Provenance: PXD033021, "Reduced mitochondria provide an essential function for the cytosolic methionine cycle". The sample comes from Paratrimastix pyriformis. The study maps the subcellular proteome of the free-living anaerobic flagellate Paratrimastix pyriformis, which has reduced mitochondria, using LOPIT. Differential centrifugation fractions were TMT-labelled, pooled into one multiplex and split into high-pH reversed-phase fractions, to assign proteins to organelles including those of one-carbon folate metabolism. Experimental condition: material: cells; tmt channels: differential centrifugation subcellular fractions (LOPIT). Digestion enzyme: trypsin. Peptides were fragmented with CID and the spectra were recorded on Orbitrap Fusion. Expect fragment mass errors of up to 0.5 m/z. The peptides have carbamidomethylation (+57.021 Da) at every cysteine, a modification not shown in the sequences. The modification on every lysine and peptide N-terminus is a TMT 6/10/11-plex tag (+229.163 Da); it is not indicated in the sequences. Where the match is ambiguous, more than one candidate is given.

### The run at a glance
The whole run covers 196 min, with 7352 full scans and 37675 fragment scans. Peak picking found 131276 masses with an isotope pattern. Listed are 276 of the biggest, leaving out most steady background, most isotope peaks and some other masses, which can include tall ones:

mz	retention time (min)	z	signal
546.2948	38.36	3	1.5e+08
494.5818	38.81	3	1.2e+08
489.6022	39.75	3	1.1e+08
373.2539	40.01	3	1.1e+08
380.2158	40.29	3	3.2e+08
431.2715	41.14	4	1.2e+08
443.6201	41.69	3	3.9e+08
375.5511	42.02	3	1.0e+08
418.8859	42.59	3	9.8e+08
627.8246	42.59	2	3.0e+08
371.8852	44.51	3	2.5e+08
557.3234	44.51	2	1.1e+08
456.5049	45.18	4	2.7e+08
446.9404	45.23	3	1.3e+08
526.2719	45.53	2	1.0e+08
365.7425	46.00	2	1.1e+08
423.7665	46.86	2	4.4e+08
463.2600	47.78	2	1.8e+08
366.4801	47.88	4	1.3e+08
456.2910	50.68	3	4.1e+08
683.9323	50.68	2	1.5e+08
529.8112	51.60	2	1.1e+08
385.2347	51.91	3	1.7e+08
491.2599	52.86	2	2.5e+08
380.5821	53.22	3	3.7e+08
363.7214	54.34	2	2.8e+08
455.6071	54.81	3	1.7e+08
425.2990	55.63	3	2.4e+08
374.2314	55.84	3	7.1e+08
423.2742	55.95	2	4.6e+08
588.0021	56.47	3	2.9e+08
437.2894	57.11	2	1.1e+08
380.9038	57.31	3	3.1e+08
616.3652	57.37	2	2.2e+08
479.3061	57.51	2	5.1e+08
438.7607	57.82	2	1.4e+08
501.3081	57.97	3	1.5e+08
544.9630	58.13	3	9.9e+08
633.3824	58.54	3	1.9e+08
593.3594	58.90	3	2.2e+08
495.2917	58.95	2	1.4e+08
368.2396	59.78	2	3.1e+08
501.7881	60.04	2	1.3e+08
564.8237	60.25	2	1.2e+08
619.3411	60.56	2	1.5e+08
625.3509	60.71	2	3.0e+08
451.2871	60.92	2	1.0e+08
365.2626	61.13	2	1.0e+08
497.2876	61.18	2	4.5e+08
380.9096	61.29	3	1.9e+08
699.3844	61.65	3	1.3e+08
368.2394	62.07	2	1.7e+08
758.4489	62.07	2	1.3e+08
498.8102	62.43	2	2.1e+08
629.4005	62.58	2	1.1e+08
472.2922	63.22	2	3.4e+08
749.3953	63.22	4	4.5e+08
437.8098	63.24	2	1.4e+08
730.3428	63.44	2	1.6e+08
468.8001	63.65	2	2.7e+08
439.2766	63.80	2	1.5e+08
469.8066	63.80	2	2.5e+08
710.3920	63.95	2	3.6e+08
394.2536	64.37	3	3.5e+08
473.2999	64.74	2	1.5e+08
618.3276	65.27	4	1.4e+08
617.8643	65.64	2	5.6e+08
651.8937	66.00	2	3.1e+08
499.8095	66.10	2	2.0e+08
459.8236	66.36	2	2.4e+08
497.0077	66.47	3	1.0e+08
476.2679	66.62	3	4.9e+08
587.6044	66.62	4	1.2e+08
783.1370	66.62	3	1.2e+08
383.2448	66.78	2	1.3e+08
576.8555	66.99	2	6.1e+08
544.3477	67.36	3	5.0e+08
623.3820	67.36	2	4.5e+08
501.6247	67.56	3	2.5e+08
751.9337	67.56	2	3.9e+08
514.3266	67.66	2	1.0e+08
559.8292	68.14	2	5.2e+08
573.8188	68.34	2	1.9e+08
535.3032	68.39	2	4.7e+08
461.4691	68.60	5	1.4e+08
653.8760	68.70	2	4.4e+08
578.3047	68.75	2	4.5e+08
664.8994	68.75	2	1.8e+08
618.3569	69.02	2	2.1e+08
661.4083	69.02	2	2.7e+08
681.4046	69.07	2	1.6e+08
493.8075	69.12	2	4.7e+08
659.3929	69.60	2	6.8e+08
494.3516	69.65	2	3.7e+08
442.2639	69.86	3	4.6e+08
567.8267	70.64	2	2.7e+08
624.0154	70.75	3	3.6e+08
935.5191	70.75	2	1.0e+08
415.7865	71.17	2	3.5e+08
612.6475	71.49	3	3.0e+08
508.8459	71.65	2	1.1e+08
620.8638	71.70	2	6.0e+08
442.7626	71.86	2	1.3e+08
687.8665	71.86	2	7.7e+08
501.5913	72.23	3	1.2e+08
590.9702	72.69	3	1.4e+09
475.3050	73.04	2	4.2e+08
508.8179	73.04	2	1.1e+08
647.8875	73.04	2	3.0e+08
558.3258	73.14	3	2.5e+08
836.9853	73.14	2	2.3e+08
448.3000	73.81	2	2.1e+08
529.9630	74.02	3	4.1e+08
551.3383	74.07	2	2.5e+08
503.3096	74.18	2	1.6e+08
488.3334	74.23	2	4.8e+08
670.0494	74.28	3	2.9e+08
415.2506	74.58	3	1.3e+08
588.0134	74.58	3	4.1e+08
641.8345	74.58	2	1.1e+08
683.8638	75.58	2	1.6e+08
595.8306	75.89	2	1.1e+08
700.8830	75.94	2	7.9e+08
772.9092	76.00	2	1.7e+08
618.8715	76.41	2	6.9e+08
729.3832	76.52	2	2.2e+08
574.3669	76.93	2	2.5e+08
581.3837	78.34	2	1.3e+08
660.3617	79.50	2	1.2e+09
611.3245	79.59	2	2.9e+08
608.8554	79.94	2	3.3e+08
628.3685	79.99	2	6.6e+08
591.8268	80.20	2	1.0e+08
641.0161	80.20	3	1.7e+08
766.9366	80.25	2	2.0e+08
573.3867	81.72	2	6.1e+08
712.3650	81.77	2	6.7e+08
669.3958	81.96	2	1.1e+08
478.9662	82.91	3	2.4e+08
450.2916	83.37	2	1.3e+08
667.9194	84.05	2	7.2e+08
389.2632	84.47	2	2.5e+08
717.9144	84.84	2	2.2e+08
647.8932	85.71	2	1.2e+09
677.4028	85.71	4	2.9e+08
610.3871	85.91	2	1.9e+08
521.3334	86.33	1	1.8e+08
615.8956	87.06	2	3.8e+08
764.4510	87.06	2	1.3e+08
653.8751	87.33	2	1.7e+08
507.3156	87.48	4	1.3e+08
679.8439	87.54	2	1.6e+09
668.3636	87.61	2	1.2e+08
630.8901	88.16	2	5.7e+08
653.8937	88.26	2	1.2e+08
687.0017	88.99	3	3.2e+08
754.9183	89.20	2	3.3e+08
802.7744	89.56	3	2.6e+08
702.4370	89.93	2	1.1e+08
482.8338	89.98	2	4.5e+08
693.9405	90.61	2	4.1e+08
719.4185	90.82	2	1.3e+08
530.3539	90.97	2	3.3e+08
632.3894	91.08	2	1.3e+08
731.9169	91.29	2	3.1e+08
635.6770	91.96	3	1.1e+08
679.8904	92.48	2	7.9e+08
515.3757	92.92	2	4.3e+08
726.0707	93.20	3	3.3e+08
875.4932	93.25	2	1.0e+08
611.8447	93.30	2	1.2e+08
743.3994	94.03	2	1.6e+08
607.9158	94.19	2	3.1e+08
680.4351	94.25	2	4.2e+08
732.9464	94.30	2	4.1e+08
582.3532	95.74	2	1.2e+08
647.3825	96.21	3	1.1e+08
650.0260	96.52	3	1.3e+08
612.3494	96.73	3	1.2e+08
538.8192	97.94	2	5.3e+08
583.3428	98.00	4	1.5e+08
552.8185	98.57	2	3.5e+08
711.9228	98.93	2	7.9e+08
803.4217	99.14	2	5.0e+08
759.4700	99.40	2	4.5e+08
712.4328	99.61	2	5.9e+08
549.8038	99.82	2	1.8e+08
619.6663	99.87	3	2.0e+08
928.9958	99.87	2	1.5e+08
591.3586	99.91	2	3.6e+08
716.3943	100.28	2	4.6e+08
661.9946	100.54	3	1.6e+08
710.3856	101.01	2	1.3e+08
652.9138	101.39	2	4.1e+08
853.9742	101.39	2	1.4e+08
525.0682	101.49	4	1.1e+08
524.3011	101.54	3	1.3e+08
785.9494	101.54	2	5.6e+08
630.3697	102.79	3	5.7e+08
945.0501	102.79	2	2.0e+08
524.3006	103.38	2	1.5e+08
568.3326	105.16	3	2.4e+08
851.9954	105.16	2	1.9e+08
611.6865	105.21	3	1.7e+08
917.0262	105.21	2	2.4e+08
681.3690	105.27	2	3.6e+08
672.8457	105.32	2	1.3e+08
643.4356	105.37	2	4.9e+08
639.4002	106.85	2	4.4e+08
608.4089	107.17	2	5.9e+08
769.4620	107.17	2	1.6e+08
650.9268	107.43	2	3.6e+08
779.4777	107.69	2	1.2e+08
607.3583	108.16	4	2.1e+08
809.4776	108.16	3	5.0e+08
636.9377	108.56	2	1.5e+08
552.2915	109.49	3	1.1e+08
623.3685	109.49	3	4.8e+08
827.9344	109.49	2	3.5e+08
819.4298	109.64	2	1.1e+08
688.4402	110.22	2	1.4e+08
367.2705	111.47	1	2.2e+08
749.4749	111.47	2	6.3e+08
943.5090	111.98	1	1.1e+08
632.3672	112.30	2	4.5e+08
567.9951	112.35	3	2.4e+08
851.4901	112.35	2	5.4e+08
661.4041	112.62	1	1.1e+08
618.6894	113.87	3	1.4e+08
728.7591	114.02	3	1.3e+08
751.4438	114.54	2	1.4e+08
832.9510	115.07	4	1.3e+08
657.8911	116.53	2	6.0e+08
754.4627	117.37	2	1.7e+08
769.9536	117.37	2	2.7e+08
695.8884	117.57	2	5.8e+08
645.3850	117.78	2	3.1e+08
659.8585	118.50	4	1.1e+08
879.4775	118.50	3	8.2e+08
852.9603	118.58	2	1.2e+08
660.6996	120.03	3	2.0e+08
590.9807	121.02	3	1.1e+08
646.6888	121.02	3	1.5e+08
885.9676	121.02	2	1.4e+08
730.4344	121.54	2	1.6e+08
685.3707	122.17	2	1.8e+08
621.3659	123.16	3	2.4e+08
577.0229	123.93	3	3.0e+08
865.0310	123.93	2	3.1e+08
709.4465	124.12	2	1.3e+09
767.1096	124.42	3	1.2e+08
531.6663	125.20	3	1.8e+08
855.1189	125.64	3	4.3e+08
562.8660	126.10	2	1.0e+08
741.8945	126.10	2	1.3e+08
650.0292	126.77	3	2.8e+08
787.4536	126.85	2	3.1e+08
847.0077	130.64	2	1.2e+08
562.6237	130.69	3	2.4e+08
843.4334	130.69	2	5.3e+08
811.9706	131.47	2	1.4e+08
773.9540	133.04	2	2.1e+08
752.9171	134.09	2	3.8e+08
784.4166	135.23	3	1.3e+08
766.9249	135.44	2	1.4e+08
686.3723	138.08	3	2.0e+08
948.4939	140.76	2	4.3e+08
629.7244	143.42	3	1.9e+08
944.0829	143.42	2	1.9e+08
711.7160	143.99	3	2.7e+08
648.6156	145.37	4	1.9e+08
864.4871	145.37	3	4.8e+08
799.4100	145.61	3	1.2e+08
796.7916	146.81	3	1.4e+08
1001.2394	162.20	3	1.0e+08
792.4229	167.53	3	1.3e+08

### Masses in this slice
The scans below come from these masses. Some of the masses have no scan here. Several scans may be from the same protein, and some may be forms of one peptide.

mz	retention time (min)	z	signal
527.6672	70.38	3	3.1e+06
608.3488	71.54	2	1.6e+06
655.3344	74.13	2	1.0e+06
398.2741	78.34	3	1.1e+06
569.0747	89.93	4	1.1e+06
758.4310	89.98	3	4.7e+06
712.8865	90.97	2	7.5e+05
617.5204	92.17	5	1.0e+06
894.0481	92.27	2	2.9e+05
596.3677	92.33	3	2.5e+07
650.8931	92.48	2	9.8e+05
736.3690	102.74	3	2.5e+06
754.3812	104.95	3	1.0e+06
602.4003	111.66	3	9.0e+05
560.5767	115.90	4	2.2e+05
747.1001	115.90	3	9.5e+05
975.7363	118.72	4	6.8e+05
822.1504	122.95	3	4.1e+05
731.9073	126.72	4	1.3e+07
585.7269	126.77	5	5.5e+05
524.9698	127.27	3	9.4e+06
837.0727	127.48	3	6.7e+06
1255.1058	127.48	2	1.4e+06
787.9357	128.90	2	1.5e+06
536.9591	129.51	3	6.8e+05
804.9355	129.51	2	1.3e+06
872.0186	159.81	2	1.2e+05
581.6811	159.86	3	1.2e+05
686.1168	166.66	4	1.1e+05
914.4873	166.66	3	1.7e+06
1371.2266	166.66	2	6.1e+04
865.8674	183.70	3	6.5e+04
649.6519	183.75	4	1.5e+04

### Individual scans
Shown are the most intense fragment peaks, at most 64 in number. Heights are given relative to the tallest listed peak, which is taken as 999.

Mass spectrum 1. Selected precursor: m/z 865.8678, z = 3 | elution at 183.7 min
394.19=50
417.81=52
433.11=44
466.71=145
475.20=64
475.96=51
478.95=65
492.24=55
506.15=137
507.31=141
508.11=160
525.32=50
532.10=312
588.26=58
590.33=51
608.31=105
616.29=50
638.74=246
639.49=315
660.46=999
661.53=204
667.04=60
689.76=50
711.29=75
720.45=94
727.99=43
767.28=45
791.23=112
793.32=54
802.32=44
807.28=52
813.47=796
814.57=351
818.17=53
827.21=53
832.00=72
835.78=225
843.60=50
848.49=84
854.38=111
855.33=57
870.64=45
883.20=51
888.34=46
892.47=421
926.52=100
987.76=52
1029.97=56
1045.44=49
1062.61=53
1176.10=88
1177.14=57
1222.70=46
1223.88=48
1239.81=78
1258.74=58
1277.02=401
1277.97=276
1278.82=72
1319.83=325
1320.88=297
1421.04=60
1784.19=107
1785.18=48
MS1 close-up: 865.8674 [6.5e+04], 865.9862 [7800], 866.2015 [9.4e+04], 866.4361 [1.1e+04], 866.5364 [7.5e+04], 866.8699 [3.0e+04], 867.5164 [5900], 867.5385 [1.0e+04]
Fragment assignments:
506.15	y4
813.47	y7 +PPL
926.52	y8 +L
1222.70	y11 +PQA
1319.83	y12 +P
660.46	y12 2+
1062.61	b8
532.10	b8 2+
1176.10	b9 +L
1277.02	b10 +T
835.78	b14 2+
892.47	b15 2+ +L
791.23	b13-H2O 2+
883.20	b15-H2O 2+
525.32	a3
814.57	y7 13C
1177.14	b9 13C
1277.97	b10 13C
1320.88	y12 13C
Best hit: LPLLPSVLLTPPQALPPLPAYR (prob. 90%)
Protein: Cell envelope integrity protein TolA (PAPYR_3862, A0ABQ8US02)

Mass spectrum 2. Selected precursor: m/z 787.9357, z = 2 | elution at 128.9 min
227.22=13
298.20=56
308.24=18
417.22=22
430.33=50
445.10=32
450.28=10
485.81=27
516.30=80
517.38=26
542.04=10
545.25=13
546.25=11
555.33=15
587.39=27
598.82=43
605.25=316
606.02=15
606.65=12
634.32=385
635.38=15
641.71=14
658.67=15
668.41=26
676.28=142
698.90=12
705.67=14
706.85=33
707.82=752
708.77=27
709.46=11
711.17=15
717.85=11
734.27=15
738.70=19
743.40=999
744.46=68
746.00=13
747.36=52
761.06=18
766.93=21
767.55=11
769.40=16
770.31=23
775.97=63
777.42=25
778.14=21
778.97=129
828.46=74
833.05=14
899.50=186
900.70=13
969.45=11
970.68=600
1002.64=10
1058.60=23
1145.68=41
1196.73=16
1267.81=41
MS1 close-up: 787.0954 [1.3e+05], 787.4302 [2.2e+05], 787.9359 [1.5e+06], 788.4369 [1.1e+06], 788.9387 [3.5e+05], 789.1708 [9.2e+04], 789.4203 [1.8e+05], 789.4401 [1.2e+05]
Fragment assignments:
605.25	y6
676.28	y7 +A
747.36	y8 +A
1058.60	y11 +PTL
1145.68	y12 +S
430.33	b2 +TV
828.46	b6
899.50	b7 +A
970.68	b8 +A
1267.81	b11 +PEA
587.39	y6-H2O
778.97	parent-H2O 2+
Best hit: TVSPTLAAPEAFAA (prob. 99%)
Protein: Pre-mRNA-processing factor 19 (PAPYR_1961, A0ABQ8UQH0)

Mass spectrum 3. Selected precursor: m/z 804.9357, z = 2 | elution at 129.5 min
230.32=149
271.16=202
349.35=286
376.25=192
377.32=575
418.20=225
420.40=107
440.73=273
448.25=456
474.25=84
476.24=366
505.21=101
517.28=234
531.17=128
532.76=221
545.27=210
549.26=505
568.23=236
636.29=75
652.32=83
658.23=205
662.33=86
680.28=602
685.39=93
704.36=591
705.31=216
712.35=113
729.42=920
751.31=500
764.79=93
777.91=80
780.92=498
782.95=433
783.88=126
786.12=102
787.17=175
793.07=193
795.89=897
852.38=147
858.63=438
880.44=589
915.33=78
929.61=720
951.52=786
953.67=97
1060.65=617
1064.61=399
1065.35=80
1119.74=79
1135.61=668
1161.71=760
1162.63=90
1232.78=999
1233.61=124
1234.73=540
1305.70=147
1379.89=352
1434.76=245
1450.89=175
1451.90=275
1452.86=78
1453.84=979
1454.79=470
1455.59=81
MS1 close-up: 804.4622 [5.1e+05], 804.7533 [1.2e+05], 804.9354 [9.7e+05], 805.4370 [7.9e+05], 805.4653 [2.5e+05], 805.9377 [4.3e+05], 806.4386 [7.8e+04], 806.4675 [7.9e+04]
Fragment assignments:
474.25	y4
545.27	y5 +A
658.23	y6 +L
729.42	y7 +A
858.63	y8 +E
929.61	y9 +A
1060.65	y10 +M
1161.71	y11 +T
1232.78	y12 +A
377.32	b1 +F
448.25	b2 +A
549.26	b3 +T
680.28	b4 +M
751.31	b5 +A
880.44	b6 +E
951.52	b7 +A
1064.61	b8 +L
1135.61	b9 +A
1234.73	b10 +V
1305.70	b11 +A
1434.76	b12 +E
712.35	y7-NH3
662.33	b4-H2O
349.35	a1
420.40	a2
652.32	a4
531.17	b3-H2O or y10 2+
795.89	parent-H2O 2+
1162.63	y11 13C
1233.61	y12 13C
Best hit: FATMAEALAVAER (prob. 99%)
Protein: SNW/SKI-interacting protein A (PAPYR_106, A0ABQ8UUV9)

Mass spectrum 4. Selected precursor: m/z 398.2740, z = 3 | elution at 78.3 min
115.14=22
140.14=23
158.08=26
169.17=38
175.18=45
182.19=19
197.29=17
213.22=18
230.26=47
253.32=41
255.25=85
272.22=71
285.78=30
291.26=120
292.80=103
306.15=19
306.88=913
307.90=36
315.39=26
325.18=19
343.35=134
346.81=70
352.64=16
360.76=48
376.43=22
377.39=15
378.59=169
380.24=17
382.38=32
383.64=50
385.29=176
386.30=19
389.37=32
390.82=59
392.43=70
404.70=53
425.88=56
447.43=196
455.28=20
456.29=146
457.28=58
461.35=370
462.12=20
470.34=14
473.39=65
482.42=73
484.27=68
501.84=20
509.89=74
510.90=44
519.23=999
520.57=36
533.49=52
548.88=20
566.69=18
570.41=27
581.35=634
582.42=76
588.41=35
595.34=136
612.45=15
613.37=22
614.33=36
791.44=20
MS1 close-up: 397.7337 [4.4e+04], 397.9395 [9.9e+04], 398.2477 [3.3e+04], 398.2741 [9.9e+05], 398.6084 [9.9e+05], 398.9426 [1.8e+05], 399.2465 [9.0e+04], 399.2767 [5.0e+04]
Fragment assignments:
175.18	y1 +R
272.22	y2 +P
385.29	y3 +L
484.27	y4 +V
581.35	y5 +P
291.26	y5 2+
425.88	y7 2+ +LR
343.35	b1 +I
456.29	b2 +L
306.88	b3 2+ +R
461.35	b6 2+ +PVL
509.89	b7 2+ +P
255.25	y2-NH3
595.34	b3-NH3
386.30	y3 13C
457.28	b2 13C
582.42	y5 13C
Best hit: ILRPVLPR (prob. 99%)
Protein: Uncharacterized protein (PAPYR_11364, A0ABQ8U6S0)

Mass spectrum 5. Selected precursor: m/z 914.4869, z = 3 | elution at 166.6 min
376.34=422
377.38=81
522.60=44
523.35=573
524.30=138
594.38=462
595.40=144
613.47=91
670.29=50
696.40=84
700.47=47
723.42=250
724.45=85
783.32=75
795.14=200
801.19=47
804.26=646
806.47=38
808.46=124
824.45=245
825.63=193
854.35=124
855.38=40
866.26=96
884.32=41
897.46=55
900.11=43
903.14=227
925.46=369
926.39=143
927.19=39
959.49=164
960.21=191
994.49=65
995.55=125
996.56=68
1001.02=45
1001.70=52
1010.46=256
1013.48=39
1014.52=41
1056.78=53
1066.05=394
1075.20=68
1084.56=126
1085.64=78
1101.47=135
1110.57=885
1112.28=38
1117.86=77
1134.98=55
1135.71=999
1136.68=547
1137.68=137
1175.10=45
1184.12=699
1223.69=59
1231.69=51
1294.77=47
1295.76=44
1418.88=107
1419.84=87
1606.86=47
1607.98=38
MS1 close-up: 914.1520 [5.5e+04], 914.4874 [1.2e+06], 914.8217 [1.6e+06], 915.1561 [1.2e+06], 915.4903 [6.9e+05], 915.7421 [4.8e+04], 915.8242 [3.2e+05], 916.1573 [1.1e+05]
Fragment assignments:
376.34	y1 +K
523.35	y2 +F
594.38	y3 +A
723.42	y4 +E
824.45	y5 +T
1606.86	y12
804.26	y12 2+
995.55	y16 2+
696.40	b4
854.35	b6 +GT
925.46	b7 +A
1135.71	b9 +PI
903.14	b15 2+
959.49	b16 2+ +L
1010.46	b17 2+ +T
806.47	y5-H2O
795.14	y12-H2O 2+
900.11	y14-H2O 2+
1014.52	y17-H2O 2+
1001.02	b17-H2O 2+
897.46	a7
377.38	y1 13C
524.30	y2 13C
595.40	y3 13C
724.45	y4 13C
855.38	b6 13C
926.39	b7 13C
1136.68	b9 13C
1607.98	y12 13C
Best hit: STYDGTAPIPWTLDGLTEAFK (prob. 99%)
Protein: Thioredoxin domain-containing protein (PAPYR_239, A0ABQ8UV73)

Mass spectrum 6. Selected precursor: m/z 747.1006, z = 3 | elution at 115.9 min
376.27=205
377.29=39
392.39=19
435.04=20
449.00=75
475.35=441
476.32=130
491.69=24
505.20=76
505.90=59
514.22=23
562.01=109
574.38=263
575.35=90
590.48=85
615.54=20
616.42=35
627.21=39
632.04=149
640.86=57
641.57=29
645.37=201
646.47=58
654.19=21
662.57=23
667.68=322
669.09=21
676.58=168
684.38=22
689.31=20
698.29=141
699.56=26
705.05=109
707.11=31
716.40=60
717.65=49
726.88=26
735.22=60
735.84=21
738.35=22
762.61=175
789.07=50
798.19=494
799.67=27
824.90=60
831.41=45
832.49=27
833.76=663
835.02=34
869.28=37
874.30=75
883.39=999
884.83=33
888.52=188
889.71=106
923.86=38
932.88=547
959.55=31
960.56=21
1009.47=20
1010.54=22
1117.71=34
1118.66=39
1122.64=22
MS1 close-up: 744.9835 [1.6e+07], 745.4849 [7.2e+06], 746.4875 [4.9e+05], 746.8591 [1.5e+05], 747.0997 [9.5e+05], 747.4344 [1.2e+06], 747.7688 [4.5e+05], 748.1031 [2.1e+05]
Fragment assignments:
376.27	y1 +K
475.35	y2 +V
574.38	y3 +V
645.37	y4 +A
716.40	y5 +A
831.41	y6 +D
888.52	y7 +G
959.55	y8 +A
1117.71	y10 +GT
514.22	b2 +FH
1009.47	b7
1122.64	b8 +L
562.01	b8 2+
590.48	b9 2+ +G
640.86	b10 2+ +T
676.58	b11 2+ +A
705.05	b12 2+ +G
762.61	b13 2+ +D
798.19	b14 2+ +A
833.76	b15 2+ +A
883.39	b16 2+ +V
932.88	b17 2+ +V
632.04	b10-H2O 2+
476.32	y2 13C
575.35	y3 13C
646.47	y4 13C
832.49	y6 13C
889.71	y7 13C
960.56	y8 13C
Best hit: FHPDGLILGTAGDAAVVK (prob. 99%)
Protein: Pre-mRNA-processing factor 19 (PAPYR_1961, A0ABQ8UQH0)

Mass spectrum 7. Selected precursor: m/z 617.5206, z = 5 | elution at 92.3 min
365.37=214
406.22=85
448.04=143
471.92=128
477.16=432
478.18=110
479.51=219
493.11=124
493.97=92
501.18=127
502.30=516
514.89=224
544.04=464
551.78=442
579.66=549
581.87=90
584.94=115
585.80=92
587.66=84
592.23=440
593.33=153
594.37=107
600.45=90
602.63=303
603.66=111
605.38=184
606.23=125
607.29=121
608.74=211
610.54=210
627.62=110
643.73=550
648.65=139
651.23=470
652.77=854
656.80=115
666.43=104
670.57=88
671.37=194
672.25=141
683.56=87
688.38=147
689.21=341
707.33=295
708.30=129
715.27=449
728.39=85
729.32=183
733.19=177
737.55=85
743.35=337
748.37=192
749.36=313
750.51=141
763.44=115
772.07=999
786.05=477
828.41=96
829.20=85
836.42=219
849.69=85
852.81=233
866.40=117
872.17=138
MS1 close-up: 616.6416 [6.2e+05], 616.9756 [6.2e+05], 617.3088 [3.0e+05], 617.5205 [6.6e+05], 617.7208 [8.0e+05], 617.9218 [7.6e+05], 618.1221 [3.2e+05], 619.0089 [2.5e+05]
Fragment assignments:
406.22	y3 +ACR
477.16	y4 +A
592.23	y5 +D
729.32	y6 +H
671.37	y11 2+
544.04	b5 2+
872.17	b11 2+
651.23	b13 3+ +HA
743.35	b15 3+ +LY
786.05	b16 3+ +Q
715.27	y12 2+ or b2
828.41	b3 or b10 2+
478.18	y4 13C
593.33	y5 13C
Best hit: KQLEEAQQELSHALYQHDAACR (prob. 99%)
Protein: Pre-mRNA-processing factor 19 (PAPYR_1961, A0ABQ8UQH0)

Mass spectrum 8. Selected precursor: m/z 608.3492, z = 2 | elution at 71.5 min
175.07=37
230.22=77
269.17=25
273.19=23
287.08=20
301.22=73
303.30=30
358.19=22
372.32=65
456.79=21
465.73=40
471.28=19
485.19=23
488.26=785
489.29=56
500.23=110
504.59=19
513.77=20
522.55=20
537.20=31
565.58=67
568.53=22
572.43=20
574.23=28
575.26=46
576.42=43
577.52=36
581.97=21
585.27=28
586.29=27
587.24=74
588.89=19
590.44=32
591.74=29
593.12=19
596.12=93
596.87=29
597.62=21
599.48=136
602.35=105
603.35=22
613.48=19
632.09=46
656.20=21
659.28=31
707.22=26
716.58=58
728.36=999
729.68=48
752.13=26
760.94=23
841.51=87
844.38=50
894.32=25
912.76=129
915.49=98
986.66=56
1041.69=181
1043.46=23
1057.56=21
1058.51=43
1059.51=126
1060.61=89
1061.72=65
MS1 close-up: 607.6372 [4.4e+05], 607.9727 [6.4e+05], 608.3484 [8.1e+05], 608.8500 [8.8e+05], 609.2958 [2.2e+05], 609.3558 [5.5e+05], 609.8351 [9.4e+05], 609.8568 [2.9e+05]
Fragment assignments:
175.07	y1 +R
488.26	y4 +LAE
844.38	y7 +QLD
915.49	y8 +A
301.22	b1 +A
372.32	b2 +A
500.23	b3 +Q
613.48	b4 +L
728.36	b5 +D
841.51	b6 +L
912.76	b7 +A
1041.69	b8 +E
287.08	y2-NH3
358.19	y3-NH3
273.19	a1
599.48	parent-H2O 2+
489.29	y4 13C
Best hit: AAQLDLAER (prob. 99%)
Protein: SET domain-containing protein (PAPYR_4693, A0ABQ8UJJ2)

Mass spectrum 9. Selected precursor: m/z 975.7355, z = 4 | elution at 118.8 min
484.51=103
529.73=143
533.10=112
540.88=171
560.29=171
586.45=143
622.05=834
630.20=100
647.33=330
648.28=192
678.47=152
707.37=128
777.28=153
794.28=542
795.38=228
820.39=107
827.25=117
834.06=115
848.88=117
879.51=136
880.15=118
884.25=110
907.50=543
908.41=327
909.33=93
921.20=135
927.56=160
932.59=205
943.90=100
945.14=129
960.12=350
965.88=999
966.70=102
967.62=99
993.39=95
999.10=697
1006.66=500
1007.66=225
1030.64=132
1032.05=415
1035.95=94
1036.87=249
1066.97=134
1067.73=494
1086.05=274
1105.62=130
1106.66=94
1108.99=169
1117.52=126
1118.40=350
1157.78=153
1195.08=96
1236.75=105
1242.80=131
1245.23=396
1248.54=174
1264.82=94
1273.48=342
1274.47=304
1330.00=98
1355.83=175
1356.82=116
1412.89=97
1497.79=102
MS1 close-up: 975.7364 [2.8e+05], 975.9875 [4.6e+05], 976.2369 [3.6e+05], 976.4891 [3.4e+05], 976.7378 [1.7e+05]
Fragment assignments:
533.10	y4
647.33	y5 +N
794.28	y6 +F
907.50	y7 +L
1006.66	y8 +V
1105.62	y9 +V
834.06	y15 2+
1273.48	y24 2+
1330.00	y25 2+ +L
560.29	b3 +TTQ
1242.80	b10
622.05	b10 2+
1355.83	b11 +L
1412.89	b12 +G
1066.97	b19 2+
1117.52	b20 2+ +T
1248.54	b23 2+ +GGM[Oxidation]
777.28	y6-NH3 or y13 2+
795.38	y6 13C
908.41	y7 13C
1007.66	y8 13C
1106.66	y9 13C
1356.82	b11 13C
Best hit: TTQPGIACLALGPDQHTAATGGM[Oxidation]DGQVVLFNTEQR (prob. 90%)
Protein: Pre-mRNA-processing factor 19 (PAPYR_1961, A0ABQ8UQH0)

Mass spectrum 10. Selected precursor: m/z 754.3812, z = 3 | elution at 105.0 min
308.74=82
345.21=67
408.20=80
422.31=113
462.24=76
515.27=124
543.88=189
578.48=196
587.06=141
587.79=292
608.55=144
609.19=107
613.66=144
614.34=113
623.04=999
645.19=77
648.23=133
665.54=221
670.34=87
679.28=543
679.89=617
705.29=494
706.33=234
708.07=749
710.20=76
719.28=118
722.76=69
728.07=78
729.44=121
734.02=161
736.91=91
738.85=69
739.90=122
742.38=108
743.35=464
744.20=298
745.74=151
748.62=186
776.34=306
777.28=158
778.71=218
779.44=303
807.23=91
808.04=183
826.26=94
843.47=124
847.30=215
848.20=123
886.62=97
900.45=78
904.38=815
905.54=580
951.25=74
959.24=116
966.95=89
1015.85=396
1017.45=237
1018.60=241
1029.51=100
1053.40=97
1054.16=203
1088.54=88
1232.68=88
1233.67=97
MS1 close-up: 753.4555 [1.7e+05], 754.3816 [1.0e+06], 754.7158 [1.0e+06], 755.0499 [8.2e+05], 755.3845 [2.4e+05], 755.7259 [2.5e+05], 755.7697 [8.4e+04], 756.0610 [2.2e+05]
Fragment assignments:
462.24	y4
648.23	y5 +W
705.29	y6 +G
776.34	y7 +A
847.30	y8 +A
904.38	y9 +G
1017.45	y10 +L
1088.54	y11 +A
1232.68	y13 +GS
710.20	y14 2+ +W
959.24	y19 2+
345.21	b1 +D
308.74	b3 2+ +RD
843.47	b6 +GAV
422.31	b6 2+
1029.51	b7 +W
515.27	b7 2+
543.88	b8 2+ +G
623.04	b10 2+ +SA
679.28	b11 2+ +L
708.07	b12 2+ +G
743.35	b13 2+ +A
778.71	b14 2+ +A
807.23	b15 2+ +G
900.45	b16 2+ +W
951.25	b17 2+ +T
1015.85	b18 2+ +E
670.34	b11-H2O 2+
748.62	parent-H2O 3+
706.33	y6 13C
777.28	y7 13C
848.20	y8 13C
905.54	y9 13C
Best hit: DRDGAVWGSALGAAGWTEGR (prob. 99%)
Protein: Uncharacterized protein (PAPYR_11364, A0ABQ8U6S0)

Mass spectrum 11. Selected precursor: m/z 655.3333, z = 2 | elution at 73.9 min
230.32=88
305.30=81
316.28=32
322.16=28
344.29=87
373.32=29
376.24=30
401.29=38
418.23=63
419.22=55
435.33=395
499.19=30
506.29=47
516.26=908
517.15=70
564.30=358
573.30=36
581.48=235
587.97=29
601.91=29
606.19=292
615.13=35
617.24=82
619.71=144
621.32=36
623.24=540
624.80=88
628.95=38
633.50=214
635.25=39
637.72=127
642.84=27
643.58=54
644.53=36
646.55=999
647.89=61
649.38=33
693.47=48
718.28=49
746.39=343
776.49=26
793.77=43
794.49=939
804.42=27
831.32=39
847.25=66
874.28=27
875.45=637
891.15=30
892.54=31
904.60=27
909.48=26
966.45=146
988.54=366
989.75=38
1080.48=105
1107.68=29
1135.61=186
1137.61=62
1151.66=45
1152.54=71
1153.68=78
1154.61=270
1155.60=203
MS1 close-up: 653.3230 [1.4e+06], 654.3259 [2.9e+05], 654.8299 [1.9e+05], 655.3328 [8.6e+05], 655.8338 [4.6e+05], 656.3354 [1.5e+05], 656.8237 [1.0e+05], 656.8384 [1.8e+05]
Fragment assignments:
322.16	y2 +FR
435.33	y3 +L
564.30	y4 +E
693.47	y5 +E
794.49	y6 +T
909.48	y7 +D
966.45	y8 +G
344.29	b1 +N
401.29	b2 +G
516.26	b3 +D
617.24	b4 +T
746.39	b5 +E
875.45	b6 +E
988.54	b7 +L
1135.61	b8 +F
305.30	y2-NH3
418.23	y3-NH3
776.49	y6-H2O
892.54	y7-NH3
499.19	b3-NH3
316.28	a1
373.32	a2
646.55	parent-H2O 2+
517.15	b3 13C
Best hit: NGDTEELFR (prob. 99%)
Protein: Lariat debranching enzyme (PAPYR_2422, A0ABQ8UQE0)

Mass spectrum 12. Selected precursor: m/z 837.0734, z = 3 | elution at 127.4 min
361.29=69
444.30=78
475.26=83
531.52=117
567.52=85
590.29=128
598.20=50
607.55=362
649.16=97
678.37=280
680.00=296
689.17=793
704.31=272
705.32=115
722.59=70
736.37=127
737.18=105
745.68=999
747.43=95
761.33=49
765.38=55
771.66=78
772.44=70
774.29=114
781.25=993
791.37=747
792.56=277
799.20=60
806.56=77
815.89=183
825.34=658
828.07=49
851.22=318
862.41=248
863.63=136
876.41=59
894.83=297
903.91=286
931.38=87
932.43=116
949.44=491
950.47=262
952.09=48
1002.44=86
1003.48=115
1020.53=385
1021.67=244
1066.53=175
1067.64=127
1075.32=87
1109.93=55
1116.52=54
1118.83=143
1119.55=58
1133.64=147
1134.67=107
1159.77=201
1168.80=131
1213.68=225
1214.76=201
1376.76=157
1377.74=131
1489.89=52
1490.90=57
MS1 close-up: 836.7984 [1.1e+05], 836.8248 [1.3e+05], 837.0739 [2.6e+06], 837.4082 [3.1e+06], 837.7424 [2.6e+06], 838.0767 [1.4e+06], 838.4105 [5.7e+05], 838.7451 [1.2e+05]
Fragment assignments:
361.29	y3 +SVR
475.26	y4 +N
590.29	y5 +D
704.31	y6 +N
791.37	y7 +S
862.41	y8 +A
949.44	y9 +S
1020.53	y10 +A
1133.64	y11 +L
567.52	y11 2+
649.16	y12 2+ +Y
722.59	y13 2+ +F
444.30	b2 +TL
678.37	b4 +SF
765.38	b5 +S
1066.53	b8 +EN[Deamidated]G
1213.68	b9 +F
607.55	b9 2+
1376.76	b10 +Y
689.17	b10 2+
1489.89	b11 +L
745.68	b11 2+
781.25	b12 2+ +A
903.91	b15 2+ +SAS
1075.32	b18 2+ +NDN
1118.83	b19 2+ +S
774.29	y7-NH3
931.38	y9-H2O
932.43	y9-NH3
1002.44	y10-H2O
1003.48	y10-NH3
1116.52	y11-NH3
747.43	b5-H2O
876.41	b6-H2O
680.00	b10-H2O 2+
736.37	b11-H2O 2+
851.22	b14-H2O 2+
705.32	y6 13C
792.56	y7 13C
950.47	y9 13C
1021.67	y10 13C
1067.64	b8 13C
1134.67	y11 13C
1214.76	b9 13C
1377.74	b10 13C
1490.90	b11 13C
Best hit: TLSFSEN[Deamidated]GFYLASASNDNSVR (prob. 95%)
Protein: Pre-mRNA-processing factor 19 (PAPYR_1961, A0ABQ8UQH0)

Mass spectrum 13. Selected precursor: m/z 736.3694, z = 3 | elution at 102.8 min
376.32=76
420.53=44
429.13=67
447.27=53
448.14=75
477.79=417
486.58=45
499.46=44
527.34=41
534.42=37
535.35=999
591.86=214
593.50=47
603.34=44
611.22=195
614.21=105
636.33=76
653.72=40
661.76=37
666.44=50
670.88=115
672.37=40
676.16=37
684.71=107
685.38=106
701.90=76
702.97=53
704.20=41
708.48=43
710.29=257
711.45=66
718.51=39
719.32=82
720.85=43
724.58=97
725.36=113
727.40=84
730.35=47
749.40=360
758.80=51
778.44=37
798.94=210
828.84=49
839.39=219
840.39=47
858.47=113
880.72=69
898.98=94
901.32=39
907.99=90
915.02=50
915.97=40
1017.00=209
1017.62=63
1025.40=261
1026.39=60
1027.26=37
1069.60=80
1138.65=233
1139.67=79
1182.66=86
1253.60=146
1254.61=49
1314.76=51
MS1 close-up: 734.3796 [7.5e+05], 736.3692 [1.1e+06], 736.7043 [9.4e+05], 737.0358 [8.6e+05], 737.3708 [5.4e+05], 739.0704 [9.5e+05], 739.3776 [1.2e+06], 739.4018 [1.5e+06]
Fragment assignments:
448.14	y4
611.22	y5 +Y
710.29	y6 +V
1025.40	y8 +WE
1138.65	y9 +L
1253.60	y10 +D
725.36	b4
477.79	b6 2+ +ND
1069.60	b7 +D
535.35	b7 2+
1182.66	b8 +L
591.86	b8 2+
749.40	b10 2+ +WE
798.94	b11 2+ +V
880.72	b12 2+ +Y
1017.00	b15 2+ +SAD
708.48	b4-NH3
684.71	y11 2+ or b9 2+
839.39	y7 or b5
711.45	y6 13C
1026.39	y8 13C
1139.67	y9 13C
1254.61	y10 13C
Best hit: RPLENDDLWEVYSADR (prob. 99%)
Protein: Multidrug resistance-associated protein (PAPYR_10080, A0ABQ8UCF3)

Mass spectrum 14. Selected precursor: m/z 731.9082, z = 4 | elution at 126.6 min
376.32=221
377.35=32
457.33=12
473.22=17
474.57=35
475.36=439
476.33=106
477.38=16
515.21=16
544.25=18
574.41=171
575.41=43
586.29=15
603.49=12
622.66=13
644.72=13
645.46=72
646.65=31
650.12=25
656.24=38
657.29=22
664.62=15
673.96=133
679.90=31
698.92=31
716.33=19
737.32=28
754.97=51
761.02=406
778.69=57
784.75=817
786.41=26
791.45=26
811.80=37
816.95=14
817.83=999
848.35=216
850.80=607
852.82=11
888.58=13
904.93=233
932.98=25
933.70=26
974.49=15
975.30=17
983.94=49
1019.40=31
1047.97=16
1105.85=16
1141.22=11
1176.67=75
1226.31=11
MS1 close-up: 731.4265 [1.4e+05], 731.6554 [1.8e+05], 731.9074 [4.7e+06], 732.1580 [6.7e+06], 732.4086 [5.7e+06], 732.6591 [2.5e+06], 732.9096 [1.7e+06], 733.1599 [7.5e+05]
Compared with scan 6, this peptide measures about 685.32 Da heavier. The peaks in common include that scan's y1, y2, y3 and y4. Moved by the same mass, divided by the ion's charge: scan 6's b8 2+ to 904.93 (b14 2+ here), b9 2+ to 932.98 (b15 2+ here), b11 2+ to 1019.40 (b17 2+ here).
Fragment assignments:
376.32	y1 +K
475.36	y2 +V
574.41	y3 +V
645.46	y4 +A
791.45	b12 2+
848.35	b13 2+ +I
904.93	b14 2+ +L
932.98	b15 2+ +G
1019.40	b17 2+ +TA
377.35	y1 13C
476.33	y2 13C
575.41	y3 13C
646.65	y4 13C
Best hit: GIQCVQFHPDGLILGTAGDAAVVK (prob. 99%)
Protein: Pre-mRNA-processing factor 19 (PAPYR_1961, A0ABQ8UQH0)

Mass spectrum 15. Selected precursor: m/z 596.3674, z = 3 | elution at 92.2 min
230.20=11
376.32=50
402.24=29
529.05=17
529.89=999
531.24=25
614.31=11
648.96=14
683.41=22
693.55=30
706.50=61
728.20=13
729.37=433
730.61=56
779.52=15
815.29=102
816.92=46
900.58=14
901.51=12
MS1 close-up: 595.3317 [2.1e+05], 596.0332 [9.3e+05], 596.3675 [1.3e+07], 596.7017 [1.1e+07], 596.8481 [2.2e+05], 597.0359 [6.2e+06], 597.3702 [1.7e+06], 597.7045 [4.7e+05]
Fragment assignments:
376.32	y1 +K
529.89	y5 2+
693.55	y8 2+ +IVD
402.24	b2 +GD
729.37	b5 +IVD
706.50	b9 2+
Best hit: GDIVDPLKDK (prob. 99%)
Protein: Ancient ubiquitous protein 1 (PAPYR_10514, A0ABQ8U8M9)

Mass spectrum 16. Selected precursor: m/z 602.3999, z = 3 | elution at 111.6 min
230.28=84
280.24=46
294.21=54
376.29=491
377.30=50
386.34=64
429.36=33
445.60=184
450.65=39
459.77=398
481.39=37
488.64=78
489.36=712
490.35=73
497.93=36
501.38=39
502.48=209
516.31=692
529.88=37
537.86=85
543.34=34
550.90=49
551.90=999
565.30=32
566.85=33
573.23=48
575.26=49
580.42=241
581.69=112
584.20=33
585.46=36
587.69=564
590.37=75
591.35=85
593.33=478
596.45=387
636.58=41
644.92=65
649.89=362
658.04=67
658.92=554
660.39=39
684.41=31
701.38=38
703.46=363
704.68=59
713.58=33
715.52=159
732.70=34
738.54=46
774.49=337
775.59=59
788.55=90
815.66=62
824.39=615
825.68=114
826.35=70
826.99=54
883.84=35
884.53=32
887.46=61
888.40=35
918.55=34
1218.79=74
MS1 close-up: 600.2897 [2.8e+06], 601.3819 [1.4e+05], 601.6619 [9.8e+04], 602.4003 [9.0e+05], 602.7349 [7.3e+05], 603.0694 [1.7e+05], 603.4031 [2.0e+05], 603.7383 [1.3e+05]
Fragment assignments:
376.29	y1 +K
489.36	y2 +I
703.46	y4 +TL
774.49	y5 +A
1218.79	y9
294.21	b1 2+ +K
684.41	b2 +P
386.34	b3 2+ +S
918.55	b4 +F
459.77	b4 2+
516.31	b5 2+ +I
551.90	b6 2+ +A
658.92	b8 2+ +TL
715.52	b9 2+ +I
585.46	y3-NH3
593.33	b7-H2O 2+
649.89	b8-H2O 2+
596.45	parent-H2O 3+
377.30	y1 13C
490.35	y2 13C
775.59	y5 13C
Best hit: KPSFIATLIK (prob. 99%)
Protein: Multidrug resistance-associated protein (PAPYR_10080, A0ABQ8UCF3)

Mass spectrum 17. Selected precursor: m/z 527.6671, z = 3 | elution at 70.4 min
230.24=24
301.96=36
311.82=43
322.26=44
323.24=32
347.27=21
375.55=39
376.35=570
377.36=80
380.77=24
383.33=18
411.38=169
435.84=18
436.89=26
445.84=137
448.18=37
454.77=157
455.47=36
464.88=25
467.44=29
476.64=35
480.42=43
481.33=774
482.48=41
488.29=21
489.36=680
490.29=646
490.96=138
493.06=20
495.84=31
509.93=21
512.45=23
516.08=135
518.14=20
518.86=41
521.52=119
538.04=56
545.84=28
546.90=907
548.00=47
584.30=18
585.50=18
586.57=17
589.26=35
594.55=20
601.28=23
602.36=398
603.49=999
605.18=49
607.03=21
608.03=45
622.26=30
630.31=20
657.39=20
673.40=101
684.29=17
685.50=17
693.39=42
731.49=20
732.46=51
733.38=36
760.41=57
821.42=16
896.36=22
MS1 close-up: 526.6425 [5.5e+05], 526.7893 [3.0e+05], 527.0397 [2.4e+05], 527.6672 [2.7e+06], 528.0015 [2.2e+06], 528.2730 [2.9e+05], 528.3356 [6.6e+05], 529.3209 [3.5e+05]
Fragment assignments:
376.35	y1 +K
489.36	y2 +L
602.36	y3 +I
673.40	y4 +A
760.41	y5 +S
380.77	y5 2+
480.42	y7 2+ +AQ
516.08	y8 2+ +A
608.03	y10 2+ +AL
622.26	b4
693.39	b5 +A
347.27	b5 2+
821.42	b6 +Q
411.38	b6 2+
454.77	b7 2+ +S
546.90	b9 2+ +AI
603.49	b10 2+ +L
445.84	b7-H2O 2+
481.33	b8-H2O 2+
521.52	parent-H2O 3+
377.36	y1 13C
Best hit: HALAAQSAILK (prob. 99%)
Protein: Ancient ubiquitous protein 1 (PAPYR_10514, A0ABQ8U8M9)

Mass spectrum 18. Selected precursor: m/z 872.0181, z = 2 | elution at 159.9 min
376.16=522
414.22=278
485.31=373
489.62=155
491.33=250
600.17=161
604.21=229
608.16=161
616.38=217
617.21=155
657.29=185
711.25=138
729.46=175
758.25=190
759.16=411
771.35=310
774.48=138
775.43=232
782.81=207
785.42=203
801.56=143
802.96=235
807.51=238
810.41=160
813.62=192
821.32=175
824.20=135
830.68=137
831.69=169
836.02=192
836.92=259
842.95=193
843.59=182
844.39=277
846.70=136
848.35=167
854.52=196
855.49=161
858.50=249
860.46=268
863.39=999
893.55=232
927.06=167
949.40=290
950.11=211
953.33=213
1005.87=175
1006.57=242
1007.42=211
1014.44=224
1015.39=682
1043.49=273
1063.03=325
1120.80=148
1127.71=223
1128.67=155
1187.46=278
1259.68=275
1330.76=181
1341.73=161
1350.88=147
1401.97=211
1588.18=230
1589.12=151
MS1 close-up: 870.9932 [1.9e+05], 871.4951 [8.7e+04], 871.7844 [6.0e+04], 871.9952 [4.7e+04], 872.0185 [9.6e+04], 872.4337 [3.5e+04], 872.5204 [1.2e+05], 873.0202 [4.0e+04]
Fragment assignments:
376.16	y1 +K
1014.44	y6
1127.71	y7 +L
414.22	b2 +LA
485.31	b3 +A
616.38	b4 +M
729.46	b5 +L
843.59	b6 +N
1006.57	b7 +Y
711.25	b5-H2O
863.39	parent-H2O 2+
1128.67	y7 13C
Best hit: LAAMLNYFTLK (prob. 99%)
Protein: Ubiquitin fusion degradation protein 2 (PAPYR_2791, A0ABQ8UP49)

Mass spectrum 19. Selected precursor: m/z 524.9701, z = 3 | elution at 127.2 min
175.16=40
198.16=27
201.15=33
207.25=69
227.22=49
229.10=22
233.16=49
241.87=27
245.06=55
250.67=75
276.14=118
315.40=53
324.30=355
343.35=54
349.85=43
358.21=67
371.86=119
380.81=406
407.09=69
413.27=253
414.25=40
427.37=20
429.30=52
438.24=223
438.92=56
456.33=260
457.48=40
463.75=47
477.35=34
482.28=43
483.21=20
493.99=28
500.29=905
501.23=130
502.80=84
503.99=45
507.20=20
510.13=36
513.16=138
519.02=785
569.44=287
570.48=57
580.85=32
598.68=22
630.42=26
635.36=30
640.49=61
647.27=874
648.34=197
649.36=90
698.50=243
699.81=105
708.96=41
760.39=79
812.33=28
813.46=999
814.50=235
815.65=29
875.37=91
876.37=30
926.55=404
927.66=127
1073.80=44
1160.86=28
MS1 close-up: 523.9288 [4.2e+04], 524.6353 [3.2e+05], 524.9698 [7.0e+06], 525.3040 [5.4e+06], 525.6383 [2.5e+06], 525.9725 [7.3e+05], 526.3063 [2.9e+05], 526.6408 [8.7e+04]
Fragment assignments:
175.16	y1 +R
276.14	y2 +T
413.27	y3 +H
500.29	y4 +S
250.67	y4 2+
647.27	y5 +F
324.30	y5 2+
760.39	y6 +L
380.81	y6 2+
875.37	y7 +D
502.80	y8 2+ +E
343.35	b1 +L
456.33	b2 +I
569.44	b3 +L
698.50	b4 +E
813.46	b5 +D
926.55	b6 +L
463.75	b6 2+
580.85	b8 2+ +FS
699.81	b10 2+ +HT
482.28	y4-H2O
371.86	y6-H2O 2+
438.24	y7 2+ or b2-H2O
519.02	parent-H2O 3+
414.25	y3 13C
457.48	b2 13C
501.23	y4 13C
570.48	b3 13C
648.34	y5 13C
814.50	b5 13C
876.37	y7 13C
927.66	b6 13C
Best hit: LILEDLFSHTR (prob. 99%)
Protein: Ancient ubiquitous protein 1 (PAPYR_10514, A0ABQ8U8M9)

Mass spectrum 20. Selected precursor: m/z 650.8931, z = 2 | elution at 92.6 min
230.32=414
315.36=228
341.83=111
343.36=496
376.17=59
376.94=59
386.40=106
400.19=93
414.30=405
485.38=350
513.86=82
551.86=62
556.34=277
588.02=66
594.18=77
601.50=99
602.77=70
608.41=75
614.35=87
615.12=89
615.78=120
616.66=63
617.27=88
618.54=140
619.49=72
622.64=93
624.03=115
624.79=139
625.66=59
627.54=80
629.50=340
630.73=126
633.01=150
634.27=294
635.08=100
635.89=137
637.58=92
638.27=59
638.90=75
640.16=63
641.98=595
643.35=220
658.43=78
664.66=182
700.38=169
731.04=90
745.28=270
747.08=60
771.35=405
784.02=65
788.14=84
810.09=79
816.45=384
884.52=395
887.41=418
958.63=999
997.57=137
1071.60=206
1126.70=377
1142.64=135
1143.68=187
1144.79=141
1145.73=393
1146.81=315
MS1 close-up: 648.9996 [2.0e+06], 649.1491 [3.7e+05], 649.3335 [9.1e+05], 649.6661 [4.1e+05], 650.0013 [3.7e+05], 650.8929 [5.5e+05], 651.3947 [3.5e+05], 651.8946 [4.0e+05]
Fragment assignments:
658.43	y6
745.28	y7 +S
816.45	y8 +A
887.41	y9 +A
958.63	y10 +A
343.36	b1 +L
414.30	b2 +A
485.38	b3 +A
556.34	b4 +A
643.35	b5 +S
700.38	b6 +G
771.35	b7 +A
884.52	b8 +L
997.57	b9 +L
1126.70	b10 +E
400.19	y3-NH3
315.36	a1
386.40	a2
641.98	parent-H2O 2+
Best hit: LAAASGALLER (prob. 99%)
Protein: Cell envelope integrity protein TolA (PAPYR_3862, A0ABQ8US02)

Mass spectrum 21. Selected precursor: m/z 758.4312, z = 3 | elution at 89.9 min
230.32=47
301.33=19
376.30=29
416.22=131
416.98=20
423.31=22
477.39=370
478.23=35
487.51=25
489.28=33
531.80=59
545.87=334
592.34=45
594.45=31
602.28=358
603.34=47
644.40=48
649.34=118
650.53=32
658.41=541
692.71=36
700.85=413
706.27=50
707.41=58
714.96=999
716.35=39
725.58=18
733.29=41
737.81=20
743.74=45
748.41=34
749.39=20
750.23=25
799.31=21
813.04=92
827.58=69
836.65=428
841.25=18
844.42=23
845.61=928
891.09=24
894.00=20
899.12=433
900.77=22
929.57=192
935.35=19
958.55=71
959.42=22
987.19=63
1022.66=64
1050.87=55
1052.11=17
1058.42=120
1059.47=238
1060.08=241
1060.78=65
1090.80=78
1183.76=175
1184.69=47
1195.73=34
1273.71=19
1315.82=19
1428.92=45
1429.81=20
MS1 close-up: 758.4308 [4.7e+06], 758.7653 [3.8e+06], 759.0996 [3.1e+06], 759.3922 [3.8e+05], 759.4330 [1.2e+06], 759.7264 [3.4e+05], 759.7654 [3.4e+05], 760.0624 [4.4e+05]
Fragment assignments:
376.30	y1 +K
477.39	y2 +T
649.34	y4 +GD
748.41	y5 +V
845.61	y6 +P
423.31	y6 2+
958.55	y7 +I
1183.76	y9 +PQ
836.65	y11 2+ +MK
894.00	y12 2+ +D
929.57	y13 2+ +A
987.19	y14 2+ +D
416.22	b2 +AD
602.28	b4 +AD
733.29	b5 +M
545.87	b6 2+ +K
594.45	b7 2+ +P
1315.82	b8 +Q
658.41	b8 2+
1428.92	b9 +I
714.96	b9 2+
813.04	b11 2+ +PV
899.12	b13 2+ +GD
478.23	y2 13C
603.34	b4 13C
650.53	y4 13C
749.39	y5 13C
959.42	y7 13C
1184.69	y9 13C
1429.81	b9 13C
Best hit: ADADMKPQIPVGDTK (prob. 99%)
Protein: SNW/SKI-interacting protein A (PAPYR_106, A0ABQ8UUV9)

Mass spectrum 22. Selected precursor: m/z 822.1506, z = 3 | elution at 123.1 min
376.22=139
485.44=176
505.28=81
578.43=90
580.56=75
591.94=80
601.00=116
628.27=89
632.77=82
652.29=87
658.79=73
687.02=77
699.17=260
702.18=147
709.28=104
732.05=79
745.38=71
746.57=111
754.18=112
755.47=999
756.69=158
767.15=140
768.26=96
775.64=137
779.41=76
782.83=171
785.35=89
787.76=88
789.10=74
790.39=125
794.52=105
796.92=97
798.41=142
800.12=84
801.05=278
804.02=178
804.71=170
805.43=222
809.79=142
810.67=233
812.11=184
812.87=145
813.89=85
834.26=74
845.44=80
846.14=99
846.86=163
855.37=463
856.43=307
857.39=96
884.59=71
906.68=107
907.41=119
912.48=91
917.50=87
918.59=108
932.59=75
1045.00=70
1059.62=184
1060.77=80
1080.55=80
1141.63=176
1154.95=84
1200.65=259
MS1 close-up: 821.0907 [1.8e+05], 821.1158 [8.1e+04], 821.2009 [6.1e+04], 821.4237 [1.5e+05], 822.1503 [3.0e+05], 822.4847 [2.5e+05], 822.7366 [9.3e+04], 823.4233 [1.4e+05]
Fragment assignments:
376.22	y1 +K
856.43	y6
632.77	y10 2+
834.26	y14 2+
798.41	b6
1200.65	b10
601.00	b10 2+
932.59	b17 2+
591.94	b10-H2O 2+
746.57	b13-H2O 2+
755.47	y5 or b13 2+
805.43	y13 2+ or b14 2+
855.37	b7 or b15 2+
857.39	y6 13C
Best hit: QAAAQVGPFTPVLVTPGPQK (prob. 99%)
Protein: Cell envelope integrity protein TolA (PAPYR_3862, A0ABQ8US02)

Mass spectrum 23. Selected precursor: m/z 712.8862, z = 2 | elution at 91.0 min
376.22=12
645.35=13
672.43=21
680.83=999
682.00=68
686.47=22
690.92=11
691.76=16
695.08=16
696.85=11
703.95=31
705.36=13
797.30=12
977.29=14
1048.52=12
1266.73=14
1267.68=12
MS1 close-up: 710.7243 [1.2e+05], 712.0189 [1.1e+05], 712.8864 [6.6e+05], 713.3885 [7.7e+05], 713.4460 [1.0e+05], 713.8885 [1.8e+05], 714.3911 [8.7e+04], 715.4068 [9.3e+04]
Fragment assignments:
376.22	y1 +K
686.47	y3 +FY
703.95	parent-H2O 2+
Best hit: M[Oxidation]NTFFYK (prob. 90%)
Protein: Ancient ubiquitous protein 1 (PAPYR_10514, A0ABQ8U8M9)

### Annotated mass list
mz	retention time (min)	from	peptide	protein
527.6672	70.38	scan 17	HALAAQSAILK	Ancient ubiquitous protein 1 (A0ABQ8U8M9)
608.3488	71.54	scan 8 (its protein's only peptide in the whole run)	AAQLDLAER	SET domain-containing protein (A0ABQ8UJJ2) (rests on one peptide)
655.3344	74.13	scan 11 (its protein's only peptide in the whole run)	NGDTEELFR	Lariat debranching enzyme (A0ABQ8UQE0) (rests on one peptide)
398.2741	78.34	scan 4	ILRPVLPR	Uncharacterized protein (A0ABQ8U6S0)
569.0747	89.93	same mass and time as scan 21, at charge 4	ADADMKPQIPVGDTK	SNW/SKI-interacting protein A (A0ABQ8UUV9)
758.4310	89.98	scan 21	ADADMKPQIPVGDTK	SNW/SKI-interacting protein A (A0ABQ8UUV9)
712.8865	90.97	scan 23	M[Oxidation]NTFFYK	Ancient ubiquitous protein 1 (A0ABQ8U8M9)
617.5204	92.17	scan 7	KQLEEAQQELSHALYQHDAACR	Pre-mRNA-processing factor 19 (A0ABQ8UQH0)
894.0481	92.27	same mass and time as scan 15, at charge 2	GDIVDPLKDK	Ancient ubiquitous protein 1 (A0ABQ8U8M9)
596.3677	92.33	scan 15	GDIVDPLKDK	Ancient ubiquitous protein 1 (A0ABQ8U8M9)
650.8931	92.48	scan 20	LAAASGALLER	Cell envelope integrity protein TolA (A0ABQ8US02)
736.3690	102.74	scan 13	RPLENDDLWEVYSADR	Multidrug resistance-associated protein (A0ABQ8UCF3)
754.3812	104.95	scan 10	DRDGAVWGSALGAAGWTEGR	Uncharacterized protein (A0ABQ8U6S0)
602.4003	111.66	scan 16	KPSFIATLIK	Multidrug resistance-associated protein (A0ABQ8UCF3)
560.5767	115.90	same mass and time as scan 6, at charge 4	FHPDGLILGTAGDAAVVK	Pre-mRNA-processing factor 19 (A0ABQ8UQH0)
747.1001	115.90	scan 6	FHPDGLILGTAGDAAVVK	Pre-mRNA-processing factor 19 (A0ABQ8UQH0)
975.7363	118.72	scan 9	TTQPGIACLALGPDQHTAATGGM[Oxidation]DGQVVLFNTEQR	Pre-mRNA-processing factor 19 (A0ABQ8UQH0)
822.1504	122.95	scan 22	QAAAQVGPFTPVLVTPGPQK	Cell envelope integrity protein TolA (A0ABQ8US02)
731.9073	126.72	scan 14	GIQCVQFHPDGLILGTAGDAAVVK	Pre-mRNA-processing factor 19 (A0ABQ8UQH0)
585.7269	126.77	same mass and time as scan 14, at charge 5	GIQCVQFHPDGLILGTAGDAAVVK	Pre-mRNA-processing factor 19 (A0ABQ8UQH0)
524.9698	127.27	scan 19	LILEDLFSHTR	Ancient ubiquitous protein 1 (A0ABQ8U8M9)
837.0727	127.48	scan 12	TLSFSEN[Deamidated]GFYLASASNDNSVR	Pre-mRNA-processing factor 19 (A0ABQ8UQH0)
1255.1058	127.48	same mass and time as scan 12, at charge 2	TLSFSEN[Deamidated]GFYLASASNDNSVR	Pre-mRNA-processing factor 19 (A0ABQ8UQH0)
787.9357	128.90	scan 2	TVSPTLAAPEAFAA	Pre-mRNA-processing factor 19 (A0ABQ8UQH0)
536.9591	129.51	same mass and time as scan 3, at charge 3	FATMAEALAVAER	SNW/SKI-interacting protein A (A0ABQ8UUV9)
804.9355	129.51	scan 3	FATMAEALAVAER	SNW/SKI-interacting protein A (A0ABQ8UUV9)
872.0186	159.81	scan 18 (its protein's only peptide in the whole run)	LAAMLNYFTLK	Ubiquitin fusion degradation protein 2 (A0ABQ8UP49) (rests on one peptide)
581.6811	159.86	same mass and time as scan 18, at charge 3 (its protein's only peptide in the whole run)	LAAMLNYFTLK	Ubiquitin fusion degradation protein 2 (A0ABQ8UP49) (rests on one peptide)
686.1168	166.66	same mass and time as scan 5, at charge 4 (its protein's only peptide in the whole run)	STYDGTAPIPWTLDGLTEAFK	Thioredoxin domain-containing protein (A0ABQ8UV73) (rests on one peptide)
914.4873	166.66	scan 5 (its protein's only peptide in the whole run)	STYDGTAPIPWTLDGLTEAFK	Thioredoxin domain-containing protein (A0ABQ8UV73) (rests on one peptide)
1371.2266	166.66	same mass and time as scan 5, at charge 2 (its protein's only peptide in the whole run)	STYDGTAPIPWTLDGLTEAFK	Thioredoxin domain-containing protein (A0ABQ8UV73) (rests on one peptide)
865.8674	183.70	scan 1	LPLLPSVLLTPPQALPPLPAYR	Cell envelope integrity protein TolA (A0ABQ8US02)
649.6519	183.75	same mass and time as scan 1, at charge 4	LPLLPSVLLTPPQALPPLPAYR	Cell envelope integrity protein TolA (A0ABQ8US02)

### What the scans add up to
- Scans 1, 20 and 22: 3 peptides of Cell envelope integrity protein TolA (PAPYR_3862, A0ABQ8US02). These scans cover residues 411-430, 2056-2077 and 2407-2417 of its 2457 residues.
- Scans 2, 6, 7, 9, 12 and 14: 6 peptides of Pre-mRNA-processing factor 19 (PAPYR_1961, A0ABQ8UQH0). These scans cover residues 50-71, 146-159, 171-205, 308-331 and 353-373 of its 473 residues.
- Scans 3 and 21: 2 peptides of SNW/SKI-interacting protein A (PAPYR_106, A0ABQ8UUV9). These scans cover residues 228-240 and 292-306 of its 473 residues.
- Scans 4 and 10: 2 peptides of Uncharacterized protein (PAPYR_11364, A0ABQ8U6S0). These scans cover residues 188-195 and 205-224 of its 282 residues.
- Scans 13 and 16: 2 peptides of Multidrug resistance-associated protein (PAPYR_10080, A0ABQ8UCF3). These scans cover residues 47-62 and 117-126 of its 299 residues.
- Scans 15, 17, 19 and 23: 4 peptides of Ancient ubiquitous protein 1 (PAPYR_10514, A0ABQ8U8M9). These scans cover residues 5-25, 71-77 and 305-315 of its 350 residues.